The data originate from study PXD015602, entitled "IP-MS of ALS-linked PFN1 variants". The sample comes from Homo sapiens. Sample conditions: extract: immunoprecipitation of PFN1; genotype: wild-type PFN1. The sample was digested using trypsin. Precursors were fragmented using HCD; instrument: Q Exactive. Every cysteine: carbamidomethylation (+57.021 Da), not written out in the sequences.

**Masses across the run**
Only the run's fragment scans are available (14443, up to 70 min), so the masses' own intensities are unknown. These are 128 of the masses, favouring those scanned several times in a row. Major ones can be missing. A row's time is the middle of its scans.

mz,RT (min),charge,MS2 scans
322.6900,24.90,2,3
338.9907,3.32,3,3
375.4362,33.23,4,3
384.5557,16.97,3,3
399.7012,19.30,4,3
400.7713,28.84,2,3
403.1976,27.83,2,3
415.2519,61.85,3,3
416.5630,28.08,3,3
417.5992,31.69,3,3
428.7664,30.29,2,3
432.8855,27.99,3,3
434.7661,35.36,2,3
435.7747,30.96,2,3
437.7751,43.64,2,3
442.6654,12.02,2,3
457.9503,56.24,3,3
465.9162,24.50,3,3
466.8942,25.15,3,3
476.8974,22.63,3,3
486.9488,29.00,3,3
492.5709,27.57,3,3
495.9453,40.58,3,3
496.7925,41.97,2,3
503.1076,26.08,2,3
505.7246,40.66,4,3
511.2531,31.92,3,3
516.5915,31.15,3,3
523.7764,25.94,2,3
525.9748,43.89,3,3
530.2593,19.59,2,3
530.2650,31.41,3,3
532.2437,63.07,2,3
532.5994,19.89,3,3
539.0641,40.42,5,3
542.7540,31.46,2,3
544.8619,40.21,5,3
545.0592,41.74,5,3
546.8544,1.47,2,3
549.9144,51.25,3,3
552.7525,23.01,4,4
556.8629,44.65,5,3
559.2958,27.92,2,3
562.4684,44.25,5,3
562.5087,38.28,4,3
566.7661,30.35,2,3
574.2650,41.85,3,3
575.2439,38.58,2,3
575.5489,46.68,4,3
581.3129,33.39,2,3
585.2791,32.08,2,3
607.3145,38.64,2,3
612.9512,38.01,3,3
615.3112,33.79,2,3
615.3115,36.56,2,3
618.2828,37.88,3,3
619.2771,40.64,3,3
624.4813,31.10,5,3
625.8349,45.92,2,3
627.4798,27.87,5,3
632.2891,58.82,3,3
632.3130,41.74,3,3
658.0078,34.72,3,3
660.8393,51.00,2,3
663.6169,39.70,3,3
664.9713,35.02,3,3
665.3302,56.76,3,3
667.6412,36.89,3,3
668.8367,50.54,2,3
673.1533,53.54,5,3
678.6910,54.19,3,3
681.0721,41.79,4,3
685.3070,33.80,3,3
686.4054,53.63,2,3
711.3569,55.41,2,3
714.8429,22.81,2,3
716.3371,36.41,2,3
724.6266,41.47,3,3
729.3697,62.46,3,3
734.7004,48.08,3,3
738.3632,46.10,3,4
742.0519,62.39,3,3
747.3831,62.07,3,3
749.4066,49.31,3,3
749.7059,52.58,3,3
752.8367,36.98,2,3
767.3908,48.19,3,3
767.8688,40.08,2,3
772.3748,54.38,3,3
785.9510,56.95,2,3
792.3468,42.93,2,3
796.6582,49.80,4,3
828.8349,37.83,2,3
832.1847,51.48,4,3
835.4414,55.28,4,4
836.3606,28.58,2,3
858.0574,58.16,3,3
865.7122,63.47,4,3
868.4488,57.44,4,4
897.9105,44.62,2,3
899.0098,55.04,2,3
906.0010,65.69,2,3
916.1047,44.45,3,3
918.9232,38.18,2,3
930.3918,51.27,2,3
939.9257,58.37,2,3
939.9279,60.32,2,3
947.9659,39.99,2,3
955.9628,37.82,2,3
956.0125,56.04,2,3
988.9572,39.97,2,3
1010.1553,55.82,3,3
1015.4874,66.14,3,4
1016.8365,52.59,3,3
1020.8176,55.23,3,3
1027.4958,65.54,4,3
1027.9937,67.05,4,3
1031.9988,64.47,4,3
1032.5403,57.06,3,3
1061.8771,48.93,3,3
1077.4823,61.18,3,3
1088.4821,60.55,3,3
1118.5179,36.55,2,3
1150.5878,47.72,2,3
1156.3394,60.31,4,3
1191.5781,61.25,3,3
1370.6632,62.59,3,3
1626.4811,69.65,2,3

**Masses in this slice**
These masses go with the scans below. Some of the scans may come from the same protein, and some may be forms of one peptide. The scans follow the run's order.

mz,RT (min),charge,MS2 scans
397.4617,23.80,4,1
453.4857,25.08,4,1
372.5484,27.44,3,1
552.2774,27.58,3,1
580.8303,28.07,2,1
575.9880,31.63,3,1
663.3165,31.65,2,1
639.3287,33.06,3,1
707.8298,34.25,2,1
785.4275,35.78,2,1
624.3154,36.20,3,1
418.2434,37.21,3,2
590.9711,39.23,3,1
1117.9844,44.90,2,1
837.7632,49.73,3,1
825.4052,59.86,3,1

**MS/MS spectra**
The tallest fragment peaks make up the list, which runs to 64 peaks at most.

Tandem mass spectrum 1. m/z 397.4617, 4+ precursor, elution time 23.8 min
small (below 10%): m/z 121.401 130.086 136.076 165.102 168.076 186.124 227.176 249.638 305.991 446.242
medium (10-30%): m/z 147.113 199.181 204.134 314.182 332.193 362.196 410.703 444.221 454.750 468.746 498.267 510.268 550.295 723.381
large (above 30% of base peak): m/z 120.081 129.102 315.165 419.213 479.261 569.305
ID: KSEQLHNVTAFQGK
ID confidence: almost certain
Explained peaks: 147.113 is y1+; 204.134 is y2+; 332.193 is y3+; 479.261 is y4+; 550.295 is y5+; 723.381 is b6+; 362.196 is b6++; 419.213 is b7++; 468.746 is b8++; 129.102 is y1-H2O+; 130.086 is y1-NH3+; 186.124 is y2-H2O+; 314.182 is y3-H2O+; 315.165 is y3-NH3+; 410.703 is b7-NH3++; 510.268 is b9-H2O++; 120.081 is Imm-F

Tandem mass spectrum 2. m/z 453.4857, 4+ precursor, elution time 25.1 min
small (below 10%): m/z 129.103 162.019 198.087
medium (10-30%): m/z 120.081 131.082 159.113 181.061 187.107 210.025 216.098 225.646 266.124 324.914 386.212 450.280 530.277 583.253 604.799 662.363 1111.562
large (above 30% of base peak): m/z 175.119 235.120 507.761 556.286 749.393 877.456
ID: VSQSALNPHQSPDFKR
ID confidence: almost certain
Explained peaks: 175.119 is y1+; 450.280 is y3+; 225.646 is y3++; 662.363 is y5+; 749.393 is y6+; 877.456 is y7+; 507.761 is y8++; 1111.562 is y9+; 556.286 is y9++; 187.107 is b2+; 604.799 is y10-NH3++; 159.113 is a2+; 198.087 is int(SQ-H2O); 216.098 is int(SQ); 235.120 is int(PH); 266.124 is int(HQ); 120.081 is Imm-F

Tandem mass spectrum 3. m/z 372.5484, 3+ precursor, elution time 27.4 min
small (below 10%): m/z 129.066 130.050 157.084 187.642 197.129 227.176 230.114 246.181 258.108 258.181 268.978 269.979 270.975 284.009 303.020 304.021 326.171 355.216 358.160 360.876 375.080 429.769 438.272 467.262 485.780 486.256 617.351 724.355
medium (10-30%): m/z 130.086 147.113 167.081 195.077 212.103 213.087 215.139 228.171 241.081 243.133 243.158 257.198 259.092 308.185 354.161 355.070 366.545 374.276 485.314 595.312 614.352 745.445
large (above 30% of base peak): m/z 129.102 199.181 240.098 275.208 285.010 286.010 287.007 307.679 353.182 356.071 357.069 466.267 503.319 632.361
ID: QELLEEVKK
ID confidence: almost certain
Explained peaks: 147.113 is y1+; 275.208 is y2+; 374.276 is y3+; 187.642 is y3++; 503.319 is y4+; 632.361 is y5+; 745.445 is y6+; 429.769 is y7++; 258.108 is b2+; 129.102 is y1-H2O+; 130.086 is y1-NH3+; 257.198 is y2-H2O+; 258.181 is y2-NH3+; 243.158 is y4-H2O++; 614.352 is y5-H2O+; 307.679 is y5-H2O++; 485.780 is y8-NH3++; 240.098 is b2-H2O+; 241.081 is b2-NH3+; 353.182 is b3-H2O+; 466.267 is b4-H2O+; 595.312 is b5-H2O+; 724.355 is b6-H2O+; 230.114 is a2+; 366.545 is prec-H2O+++; 199.181 is int(LL-CO); 215.139 is int(EL-CO); 227.176 is int(LL); 228.171 is int(VK); 243.133 is int(EL); 259.092 is int(EE); 358.160 is int(EEV); 486.256 is int(EEVK)

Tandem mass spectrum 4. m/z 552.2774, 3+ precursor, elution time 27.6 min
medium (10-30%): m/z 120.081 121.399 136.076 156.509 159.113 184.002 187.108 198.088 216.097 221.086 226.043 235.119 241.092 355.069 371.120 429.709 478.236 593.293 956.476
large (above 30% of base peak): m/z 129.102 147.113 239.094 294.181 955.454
Relative to scan 2, this peptide measures about 156.10 Da lighter. Recurring here: scan 2's b2+. Shifted by that mass, divided by the ion's charge: that scan's y3+ to 294.181 (y2+ here), y6+ to 593.293 (y5+ here), y8++ to 429.709 (y7++ here), y9++ to 478.236 (y8++ here).
ID: VSQSALNPHQSPDFK
ID confidence: highly likely
Explained peaks: 147.113 is y1+; 294.181 is y2+; 593.293 is y5+; 429.709 is y7++; 478.236 is y8++; 187.108 is b2+; 129.102 is y1-H2O+; 159.113 is a2+; 198.088 is int(SQ-H2O); 216.097 is int(SQ); 235.119 is int(PH); 120.081 is Imm-F

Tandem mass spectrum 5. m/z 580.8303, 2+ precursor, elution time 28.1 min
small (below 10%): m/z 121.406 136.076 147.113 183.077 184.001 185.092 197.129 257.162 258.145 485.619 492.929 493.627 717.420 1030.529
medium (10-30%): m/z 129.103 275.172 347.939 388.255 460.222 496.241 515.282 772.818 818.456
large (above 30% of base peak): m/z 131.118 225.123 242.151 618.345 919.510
ID: IQTTVTELQK
ID confidence: almost certain
Explained peaks: 147.113 is y1+; 275.172 is y2+; 388.255 is y3+; 618.345 is y5+; 717.420 is y6+; 818.456 is y7+; 919.510 is y8+; 242.151 is b2+; 129.103 is y1-H2O+; 257.162 is y2-H2O+; 258.145 is y2-NH3+; 515.282 is y9-H2O++; 225.123 is b2-NH3+

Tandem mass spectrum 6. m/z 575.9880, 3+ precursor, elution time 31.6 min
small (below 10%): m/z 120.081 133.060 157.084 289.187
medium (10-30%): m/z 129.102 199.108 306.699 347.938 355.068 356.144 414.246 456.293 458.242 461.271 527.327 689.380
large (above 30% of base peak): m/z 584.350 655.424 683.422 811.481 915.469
ID: RTGVIGVQPEEVTAAAK
ID confidence: almost certain
Explained peaks: 289.187 is y3+; 461.271 is y5+; 689.380 is y7+; 915.469 is y9+; 458.242 is y9++; 414.246 is b4+; 527.327 is b5+; 584.350 is b6+; 683.422 is b7+; 811.481 is b8+; 129.102 is y1-H2O+; 655.424 is a7+; 356.144 is int(PEE)

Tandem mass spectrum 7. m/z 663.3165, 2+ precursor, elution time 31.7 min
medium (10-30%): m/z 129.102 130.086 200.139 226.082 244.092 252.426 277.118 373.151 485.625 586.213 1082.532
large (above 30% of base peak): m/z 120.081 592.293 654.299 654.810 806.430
ID: QDFETLSQETK
ID confidence: more likely than not
Explained peaks: 592.293 is y5+; 806.430 is y7+; 1082.532 is y9+; 244.092 is b2+; 129.102 is y1-H2O+; 130.086 is y1-NH3+; 226.082 is b2-H2O+; 373.151 is b3-H2O+; 654.299 is prec-H2O++; 654.810 is prec-NH3++; 277.118 is int(FE); 120.081 is Imm-F

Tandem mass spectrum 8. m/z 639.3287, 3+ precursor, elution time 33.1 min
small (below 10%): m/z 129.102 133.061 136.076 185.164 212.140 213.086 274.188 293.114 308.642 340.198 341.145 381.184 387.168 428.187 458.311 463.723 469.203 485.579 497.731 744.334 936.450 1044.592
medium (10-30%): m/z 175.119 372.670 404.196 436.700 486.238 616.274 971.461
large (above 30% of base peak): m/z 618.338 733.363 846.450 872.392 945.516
ID: KM(ox)QPDQQVVIN(deam)CAIVR
ID confidence: almost certain
Explained peaks: 175.119 is y1+; 274.188 is y2+; 458.311 is y4+; 618.338 is y5+; 733.363 is y6+; 846.450 is y7+; 945.516 is y8+; 1044.592 is y9+; 404.196 is b3+; 616.274 is b5+; 308.642 is b5++; 744.334 is b6+; 372.670 is b6++; 872.392 is b7+; 436.700 is b7++; 971.461 is b8+; 486.238 is b8++; 212.140 is b2-CH4SO+; 340.198 is b3-CH4SO+; 387.168 is b3-NH3+; 428.187 is b7-NH3++; 213.086 is int(PD); 341.145 is int(QPD); 469.203 is int(QPDQ)

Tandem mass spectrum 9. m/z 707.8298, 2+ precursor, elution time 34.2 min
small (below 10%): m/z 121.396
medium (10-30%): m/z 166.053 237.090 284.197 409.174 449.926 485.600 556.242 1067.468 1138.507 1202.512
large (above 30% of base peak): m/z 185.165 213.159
ID: LVAAM(ox)EEVFM(ox)DK
ID confidence: highly likely
Explained peaks: 409.174 is y3+; 556.242 is y4+; 1202.512 is y10+; 213.159 is b2+; 284.197 is b3+; 1067.468 is y9-CH4SO+; 1138.507 is y10-CH4SO+; 185.165 is a2+

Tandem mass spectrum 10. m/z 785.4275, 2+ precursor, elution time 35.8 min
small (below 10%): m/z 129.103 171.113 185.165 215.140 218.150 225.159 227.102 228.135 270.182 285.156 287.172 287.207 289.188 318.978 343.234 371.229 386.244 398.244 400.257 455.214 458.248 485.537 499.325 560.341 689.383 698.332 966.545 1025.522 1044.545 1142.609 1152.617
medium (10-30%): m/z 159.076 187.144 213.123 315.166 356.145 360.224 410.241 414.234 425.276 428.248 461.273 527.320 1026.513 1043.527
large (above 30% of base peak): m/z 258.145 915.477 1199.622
Against scan 6, the neutral mass is about 156.10 Da lighter. Recurring here: scan 6's y3+, y5+, y7+, y9+ and y9++. Moved by the same mass: that scan's b4+ to 258.145 (b3+ here), b5+ to 371.229 (b4+ here), b6+ to 428.248 (b5+ here), b7+ to 527.320 (b6+ here).
ID: TGVIGVQPEEVTAAAK
ID confidence: almost certain
Explained peaks: 218.150 is y2+; 289.188 is y3+; 360.224 is y4+; 461.273 is y5+; 560.341 is y6+; 689.383 is y7+; 915.477 is y9+; 458.248 is y9++; 1142.609 is y11+; 1199.622 is y12+; 159.076 is b2+; 258.145 is b3+; 371.229 is b4+; 428.248 is b5+; 527.320 is b6+; 129.103 is y1-H2O+; 1025.522 is y10-H2O+; 1026.513 is y10-NH3+; 410.241 is b5-H2O+; 343.234 is a4+; 400.257 is a5+; 499.325 is a6+; 171.113 is int(IG); 227.102 is int(PE); 228.135 is int(VQ); 270.182 is int(GVI); 285.156 is int(GVQ); 315.166 is int(TAAA); 356.145 is int(PEE); 455.214 is int(PEEV)

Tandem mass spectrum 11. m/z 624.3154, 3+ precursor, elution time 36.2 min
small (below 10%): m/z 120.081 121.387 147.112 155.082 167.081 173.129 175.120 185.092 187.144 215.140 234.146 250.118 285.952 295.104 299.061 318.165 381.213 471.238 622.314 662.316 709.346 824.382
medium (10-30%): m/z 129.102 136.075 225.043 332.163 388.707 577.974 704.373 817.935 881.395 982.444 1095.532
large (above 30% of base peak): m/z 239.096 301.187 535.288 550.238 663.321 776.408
ID: HGSGPNIILTGDSSPGFSK
ID confidence: almost certain
Explained peaks: 147.112 is y1+; 234.146 is y2+; 381.213 is y3+; 535.288 is y5+; 622.314 is y6+; 709.346 is y7+; 824.382 is y8+; 881.395 is y9+; 982.444 is y10+; 1095.532 is y11+; 550.238 is b6+; 663.321 is b7+; 332.163 is b7++; 776.408 is b8+; 388.707 is b8++; 129.102 is y1-H2O+; 155.082 is int(GP); 167.081 is int(SP-H2O); 185.092 is int(SP); 187.144 is int(LT-CO); 215.140 is int(LT); 120.081 is Imm-F

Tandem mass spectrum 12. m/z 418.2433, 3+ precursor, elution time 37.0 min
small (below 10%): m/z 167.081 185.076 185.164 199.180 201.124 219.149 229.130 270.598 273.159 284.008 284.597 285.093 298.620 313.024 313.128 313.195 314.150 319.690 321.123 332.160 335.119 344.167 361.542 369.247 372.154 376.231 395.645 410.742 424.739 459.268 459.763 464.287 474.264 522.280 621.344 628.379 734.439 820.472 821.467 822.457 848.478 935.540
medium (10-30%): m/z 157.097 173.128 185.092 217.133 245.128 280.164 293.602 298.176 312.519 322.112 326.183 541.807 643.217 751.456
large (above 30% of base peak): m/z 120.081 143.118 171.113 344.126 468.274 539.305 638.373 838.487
ID: no confident match

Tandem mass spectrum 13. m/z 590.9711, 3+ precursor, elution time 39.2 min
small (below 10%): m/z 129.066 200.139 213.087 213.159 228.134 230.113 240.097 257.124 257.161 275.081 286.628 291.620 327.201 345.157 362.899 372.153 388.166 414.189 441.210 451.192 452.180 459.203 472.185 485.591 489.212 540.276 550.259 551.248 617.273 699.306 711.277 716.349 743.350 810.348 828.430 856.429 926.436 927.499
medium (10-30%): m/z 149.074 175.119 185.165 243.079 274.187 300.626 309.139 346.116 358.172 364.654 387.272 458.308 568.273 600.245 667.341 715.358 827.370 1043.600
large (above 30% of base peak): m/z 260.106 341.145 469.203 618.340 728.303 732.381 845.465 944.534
Against scan 8, this peptide measures about 145.07 Da lighter. Recurring here: that scan's y1+, y2+, y4+ and y5+.
ID: MQPDQQVVINCAIVR
ID confidence: almost certain
Explained peaks: 175.119 is y1+; 274.187 is y2+; 387.272 is y3+; 458.308 is y4+; 618.340 is y5+; 732.381 is y6+; 845.465 is y7+; 944.534 is y8+; 1043.600 is y9+; 260.106 is b2+; 472.185 is b4+; 600.245 is b5+; 728.303 is b6+; 827.370 is b7+; 926.436 is b8+; 257.161 is y2-NH3+; 715.358 is y6-NH3+; 243.079 is b2-NH3+; 711.277 is b6-NH3+; 810.348 is b7-NH3+; 185.165 is int(VI-CO); 200.139 is int(QV-CO); 213.087 is int(PD); 213.159 is int(VI); 228.134 is int(QV); 257.124 is int(QQ); 275.081 is int(NC); 327.201 is int(QVV); 341.145 is int(QPD); 345.157 is int(CAI); 346.116 is int(NCA); 372.153 is int(DQQ); 388.166 is int(INC); 459.203 is int(INCA); 469.203 is int(QPDQ); 568.273 is int(PDQQV); 667.341 is int(PDQQVV)

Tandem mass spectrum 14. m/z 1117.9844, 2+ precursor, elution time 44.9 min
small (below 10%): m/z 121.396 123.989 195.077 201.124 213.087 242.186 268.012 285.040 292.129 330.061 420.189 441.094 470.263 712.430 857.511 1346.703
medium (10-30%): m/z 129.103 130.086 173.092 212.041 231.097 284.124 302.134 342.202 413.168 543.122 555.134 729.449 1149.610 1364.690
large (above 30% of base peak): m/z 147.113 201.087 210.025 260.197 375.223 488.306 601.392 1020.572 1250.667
ID: no reliable match

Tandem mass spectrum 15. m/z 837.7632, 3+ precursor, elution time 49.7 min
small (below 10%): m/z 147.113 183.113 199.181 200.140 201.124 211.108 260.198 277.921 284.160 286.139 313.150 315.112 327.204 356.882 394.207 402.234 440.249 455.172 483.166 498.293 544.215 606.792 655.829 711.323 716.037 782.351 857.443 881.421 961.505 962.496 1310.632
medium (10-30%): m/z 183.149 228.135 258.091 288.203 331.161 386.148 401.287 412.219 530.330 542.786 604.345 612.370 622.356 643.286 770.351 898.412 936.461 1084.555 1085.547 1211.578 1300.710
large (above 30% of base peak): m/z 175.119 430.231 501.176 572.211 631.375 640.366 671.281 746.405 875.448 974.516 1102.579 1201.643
ID: VTTGAPIPCGADAVVQVEDTELIR
ID confidence: almost certain
Explained peaks: 175.119 is y1+; 288.203 is y2+; 401.287 is y3+; 530.330 is y4+; 631.375 is y5+; 746.405 is y6+; 875.448 is y7+; 974.516 is y8+; 1102.579 is y9+; 1201.643 is y10+; 1300.710 is y11+; 936.461 is y17++; 201.124 is b2+; 430.231 is b5+; 640.366 is b7+; 1211.578 is b13+; 1310.632 is b14+; 857.443 is y7-H2O+; 1084.555 is y9-H2O+; 1085.547 is y9-NH3+; 542.786 is y9-H2O++; 183.113 is b2-H2O+; 284.160 is b3-H2O+; 412.219 is b5-H2O+; 622.356 is b7-H2O+; 402.234 is a5+; 612.370 is a7+; 200.140 is int(VQ-CO); 228.135 is int(VQ); 258.091 is int(PC); 286.139 is int(DAV); 315.112 is int(PCG); 327.204 is int(VVQ); 331.161 is int(TTGA); 386.148 is int(PCGA); 501.176 is int(PCGAD); 572.211 is int(PCGADA)

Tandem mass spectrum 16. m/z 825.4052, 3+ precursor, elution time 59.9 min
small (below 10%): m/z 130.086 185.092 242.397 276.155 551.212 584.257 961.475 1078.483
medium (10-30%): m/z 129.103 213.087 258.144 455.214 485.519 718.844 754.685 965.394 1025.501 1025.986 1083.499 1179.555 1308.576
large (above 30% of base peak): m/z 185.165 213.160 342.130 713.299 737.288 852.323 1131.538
ID: IVPDEIEEIKETLIDWCDEK
ID confidence: almost certain
Explained peaks: 276.155 is y2+; 551.212 is y4+; 737.288 is y5+; 852.323 is y6+; 965.394 is y7+; 1078.483 is y8+; 1179.555 is y9+; 1308.576 is y10+; 718.844 is y11++; 1025.501 is y16++; 1131.538 is y18++; 754.685 is y18+++; 213.160 is b2+; 129.103 is y1-H2O+; 130.086 is y1-NH3+; 258.144 is y2-H2O+; 185.165 is a2+; 185.092 is int(PD-CO); 213.087 is int(PD); 342.130 is int(PDE); 455.214 is int(PDEI); 584.257 is int(PDEIE); 713.299 is int(PDEIEE)

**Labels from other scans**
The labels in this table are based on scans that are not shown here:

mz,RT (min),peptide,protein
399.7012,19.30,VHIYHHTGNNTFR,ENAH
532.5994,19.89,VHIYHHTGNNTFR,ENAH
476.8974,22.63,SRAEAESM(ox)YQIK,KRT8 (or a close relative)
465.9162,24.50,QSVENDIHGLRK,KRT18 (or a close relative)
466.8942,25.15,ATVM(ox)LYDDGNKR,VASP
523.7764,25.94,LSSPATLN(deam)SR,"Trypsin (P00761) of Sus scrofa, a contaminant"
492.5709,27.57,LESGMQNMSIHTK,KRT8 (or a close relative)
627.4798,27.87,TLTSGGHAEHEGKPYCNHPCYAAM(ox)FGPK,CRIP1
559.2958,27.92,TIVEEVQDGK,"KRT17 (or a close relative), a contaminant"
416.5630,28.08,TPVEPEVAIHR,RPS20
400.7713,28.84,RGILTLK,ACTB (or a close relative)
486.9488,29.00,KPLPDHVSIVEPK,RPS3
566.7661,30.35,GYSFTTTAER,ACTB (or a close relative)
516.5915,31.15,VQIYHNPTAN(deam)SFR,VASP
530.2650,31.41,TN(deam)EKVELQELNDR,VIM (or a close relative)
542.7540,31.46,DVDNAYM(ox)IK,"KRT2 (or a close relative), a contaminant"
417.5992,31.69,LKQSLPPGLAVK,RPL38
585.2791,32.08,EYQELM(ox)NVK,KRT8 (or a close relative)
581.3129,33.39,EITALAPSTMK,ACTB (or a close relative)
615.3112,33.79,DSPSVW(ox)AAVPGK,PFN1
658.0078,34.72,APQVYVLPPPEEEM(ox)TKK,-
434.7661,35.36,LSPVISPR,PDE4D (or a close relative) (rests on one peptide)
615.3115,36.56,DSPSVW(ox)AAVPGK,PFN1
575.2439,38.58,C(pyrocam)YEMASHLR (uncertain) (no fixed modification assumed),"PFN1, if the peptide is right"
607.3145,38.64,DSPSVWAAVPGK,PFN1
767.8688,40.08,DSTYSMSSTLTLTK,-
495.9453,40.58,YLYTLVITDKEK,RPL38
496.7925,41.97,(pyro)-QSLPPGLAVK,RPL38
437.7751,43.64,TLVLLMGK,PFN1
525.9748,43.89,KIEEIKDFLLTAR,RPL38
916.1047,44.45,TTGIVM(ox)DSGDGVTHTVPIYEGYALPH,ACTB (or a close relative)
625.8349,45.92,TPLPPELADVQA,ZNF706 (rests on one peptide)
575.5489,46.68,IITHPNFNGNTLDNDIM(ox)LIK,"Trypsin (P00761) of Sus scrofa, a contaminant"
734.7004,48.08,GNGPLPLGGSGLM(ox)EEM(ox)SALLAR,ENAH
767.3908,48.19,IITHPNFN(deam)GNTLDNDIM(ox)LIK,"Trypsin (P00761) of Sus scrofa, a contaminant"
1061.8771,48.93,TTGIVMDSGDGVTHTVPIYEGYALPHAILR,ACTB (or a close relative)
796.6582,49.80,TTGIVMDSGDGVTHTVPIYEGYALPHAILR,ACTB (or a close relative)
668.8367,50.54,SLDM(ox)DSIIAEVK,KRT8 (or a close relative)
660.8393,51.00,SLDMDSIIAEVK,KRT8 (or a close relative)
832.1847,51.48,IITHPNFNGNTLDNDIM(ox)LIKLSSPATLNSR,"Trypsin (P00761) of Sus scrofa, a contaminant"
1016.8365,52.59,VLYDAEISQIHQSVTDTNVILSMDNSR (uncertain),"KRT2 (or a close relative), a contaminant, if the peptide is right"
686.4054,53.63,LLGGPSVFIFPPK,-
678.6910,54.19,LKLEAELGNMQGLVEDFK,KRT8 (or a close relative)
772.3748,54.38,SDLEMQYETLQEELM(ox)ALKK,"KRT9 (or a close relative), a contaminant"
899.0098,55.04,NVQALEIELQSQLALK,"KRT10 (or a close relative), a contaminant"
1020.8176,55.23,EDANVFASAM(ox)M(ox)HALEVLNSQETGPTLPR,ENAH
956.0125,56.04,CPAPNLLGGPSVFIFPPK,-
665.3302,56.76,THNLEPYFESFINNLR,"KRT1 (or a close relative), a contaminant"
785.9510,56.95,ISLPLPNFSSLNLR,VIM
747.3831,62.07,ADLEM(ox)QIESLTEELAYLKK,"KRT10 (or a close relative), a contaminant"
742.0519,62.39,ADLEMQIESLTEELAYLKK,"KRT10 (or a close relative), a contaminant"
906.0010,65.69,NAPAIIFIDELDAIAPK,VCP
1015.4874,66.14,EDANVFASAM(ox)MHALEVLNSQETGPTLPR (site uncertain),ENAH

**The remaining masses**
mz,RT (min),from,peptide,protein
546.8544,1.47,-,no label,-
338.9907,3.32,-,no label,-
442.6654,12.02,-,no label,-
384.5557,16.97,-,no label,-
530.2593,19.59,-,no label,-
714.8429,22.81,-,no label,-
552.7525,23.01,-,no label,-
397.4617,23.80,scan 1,KSEQLHNVTAFQGK,VCPIP1
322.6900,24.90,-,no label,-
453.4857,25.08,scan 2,VSQSALNPHQSPDFKR,MAP3K20
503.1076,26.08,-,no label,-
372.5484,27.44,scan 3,QELLEEVKK,VASP
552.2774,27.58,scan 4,VSQSALNPHQSPDFK,MAP3K20
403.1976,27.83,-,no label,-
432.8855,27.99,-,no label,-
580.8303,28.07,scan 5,IQTTVTELQK,EEA1
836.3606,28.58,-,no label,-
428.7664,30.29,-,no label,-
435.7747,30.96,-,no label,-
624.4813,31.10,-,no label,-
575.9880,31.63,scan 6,RTGVIGVQPEEVTAAAK,VCPIP1
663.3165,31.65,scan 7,QDFETLSQETK (uncertain),"EEA1, if the peptide is right"
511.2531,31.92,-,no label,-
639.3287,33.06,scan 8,KM(ox)QPDQQVVIN(deam)CAIVR,VASP
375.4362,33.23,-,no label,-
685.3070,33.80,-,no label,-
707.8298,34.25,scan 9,LVAAM(ox)EEVFM(ox)DK,VCPIP1
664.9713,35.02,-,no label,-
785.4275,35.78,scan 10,TGVIGVQPEEVTAAAK,VCPIP1
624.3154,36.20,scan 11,HGSGPNIILTGDSSPGFSK,CRTC2
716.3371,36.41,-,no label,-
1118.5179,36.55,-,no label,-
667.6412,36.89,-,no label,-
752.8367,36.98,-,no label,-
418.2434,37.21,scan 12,no label,-
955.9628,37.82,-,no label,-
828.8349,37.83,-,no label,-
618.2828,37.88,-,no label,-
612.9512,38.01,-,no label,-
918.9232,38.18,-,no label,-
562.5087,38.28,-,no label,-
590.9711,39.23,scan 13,MQPDQQVVINCAIVR,VASP
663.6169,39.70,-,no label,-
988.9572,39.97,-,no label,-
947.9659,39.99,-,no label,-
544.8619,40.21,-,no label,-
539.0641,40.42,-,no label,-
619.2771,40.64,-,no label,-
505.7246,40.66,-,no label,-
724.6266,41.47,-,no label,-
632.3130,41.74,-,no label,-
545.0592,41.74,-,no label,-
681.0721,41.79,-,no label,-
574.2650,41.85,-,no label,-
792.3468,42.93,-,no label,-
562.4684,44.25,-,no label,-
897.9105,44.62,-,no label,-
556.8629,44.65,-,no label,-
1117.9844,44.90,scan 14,no label,-
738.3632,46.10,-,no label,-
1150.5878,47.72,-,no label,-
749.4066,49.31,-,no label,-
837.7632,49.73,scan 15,VTTGAPIPCGADAVVQVEDTELIR,GPHN
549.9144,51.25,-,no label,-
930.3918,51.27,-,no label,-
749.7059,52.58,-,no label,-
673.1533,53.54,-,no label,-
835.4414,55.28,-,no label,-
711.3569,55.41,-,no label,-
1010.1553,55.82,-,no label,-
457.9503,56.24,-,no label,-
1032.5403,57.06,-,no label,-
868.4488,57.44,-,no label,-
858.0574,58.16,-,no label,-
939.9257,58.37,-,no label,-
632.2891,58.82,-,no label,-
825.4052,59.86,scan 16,IVPDEIEEIKETLIDWCDEK,GPHN
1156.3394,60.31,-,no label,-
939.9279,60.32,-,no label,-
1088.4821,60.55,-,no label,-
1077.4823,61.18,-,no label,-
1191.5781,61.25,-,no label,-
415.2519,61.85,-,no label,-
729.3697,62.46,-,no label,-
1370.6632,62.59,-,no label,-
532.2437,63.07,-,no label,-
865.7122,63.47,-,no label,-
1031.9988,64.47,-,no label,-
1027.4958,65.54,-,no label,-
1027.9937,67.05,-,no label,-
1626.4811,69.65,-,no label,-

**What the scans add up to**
- Scans 1, 6, 9 and 10: 4 peptides of Deubiquitinating protein VCPIP1 (VCPIP1, Q96JH7). These scans cover residues 413-424, 442-458 and 1015-1028 of its 1222 residues.
- Scans 2 and 4: 2 peptides of Mitogen-activated protein kinase kinase kinase 20 (MAP3K20, Q9NYL2). These scans cover residues 717-732 of its 800 residues.
- Scans 3, 8 and 13: 3 peptides of Vasodilator-stimulated phosphoprotein (VASP, P50552). These scans cover residues 53-68 and 349-357 of its 380 residues.
- Scans 15 and 16: 2 peptides of Gephyrin (GPHN, Q9NQX3). These scans cover residues 58-77 and 411-434 of its 736 residues.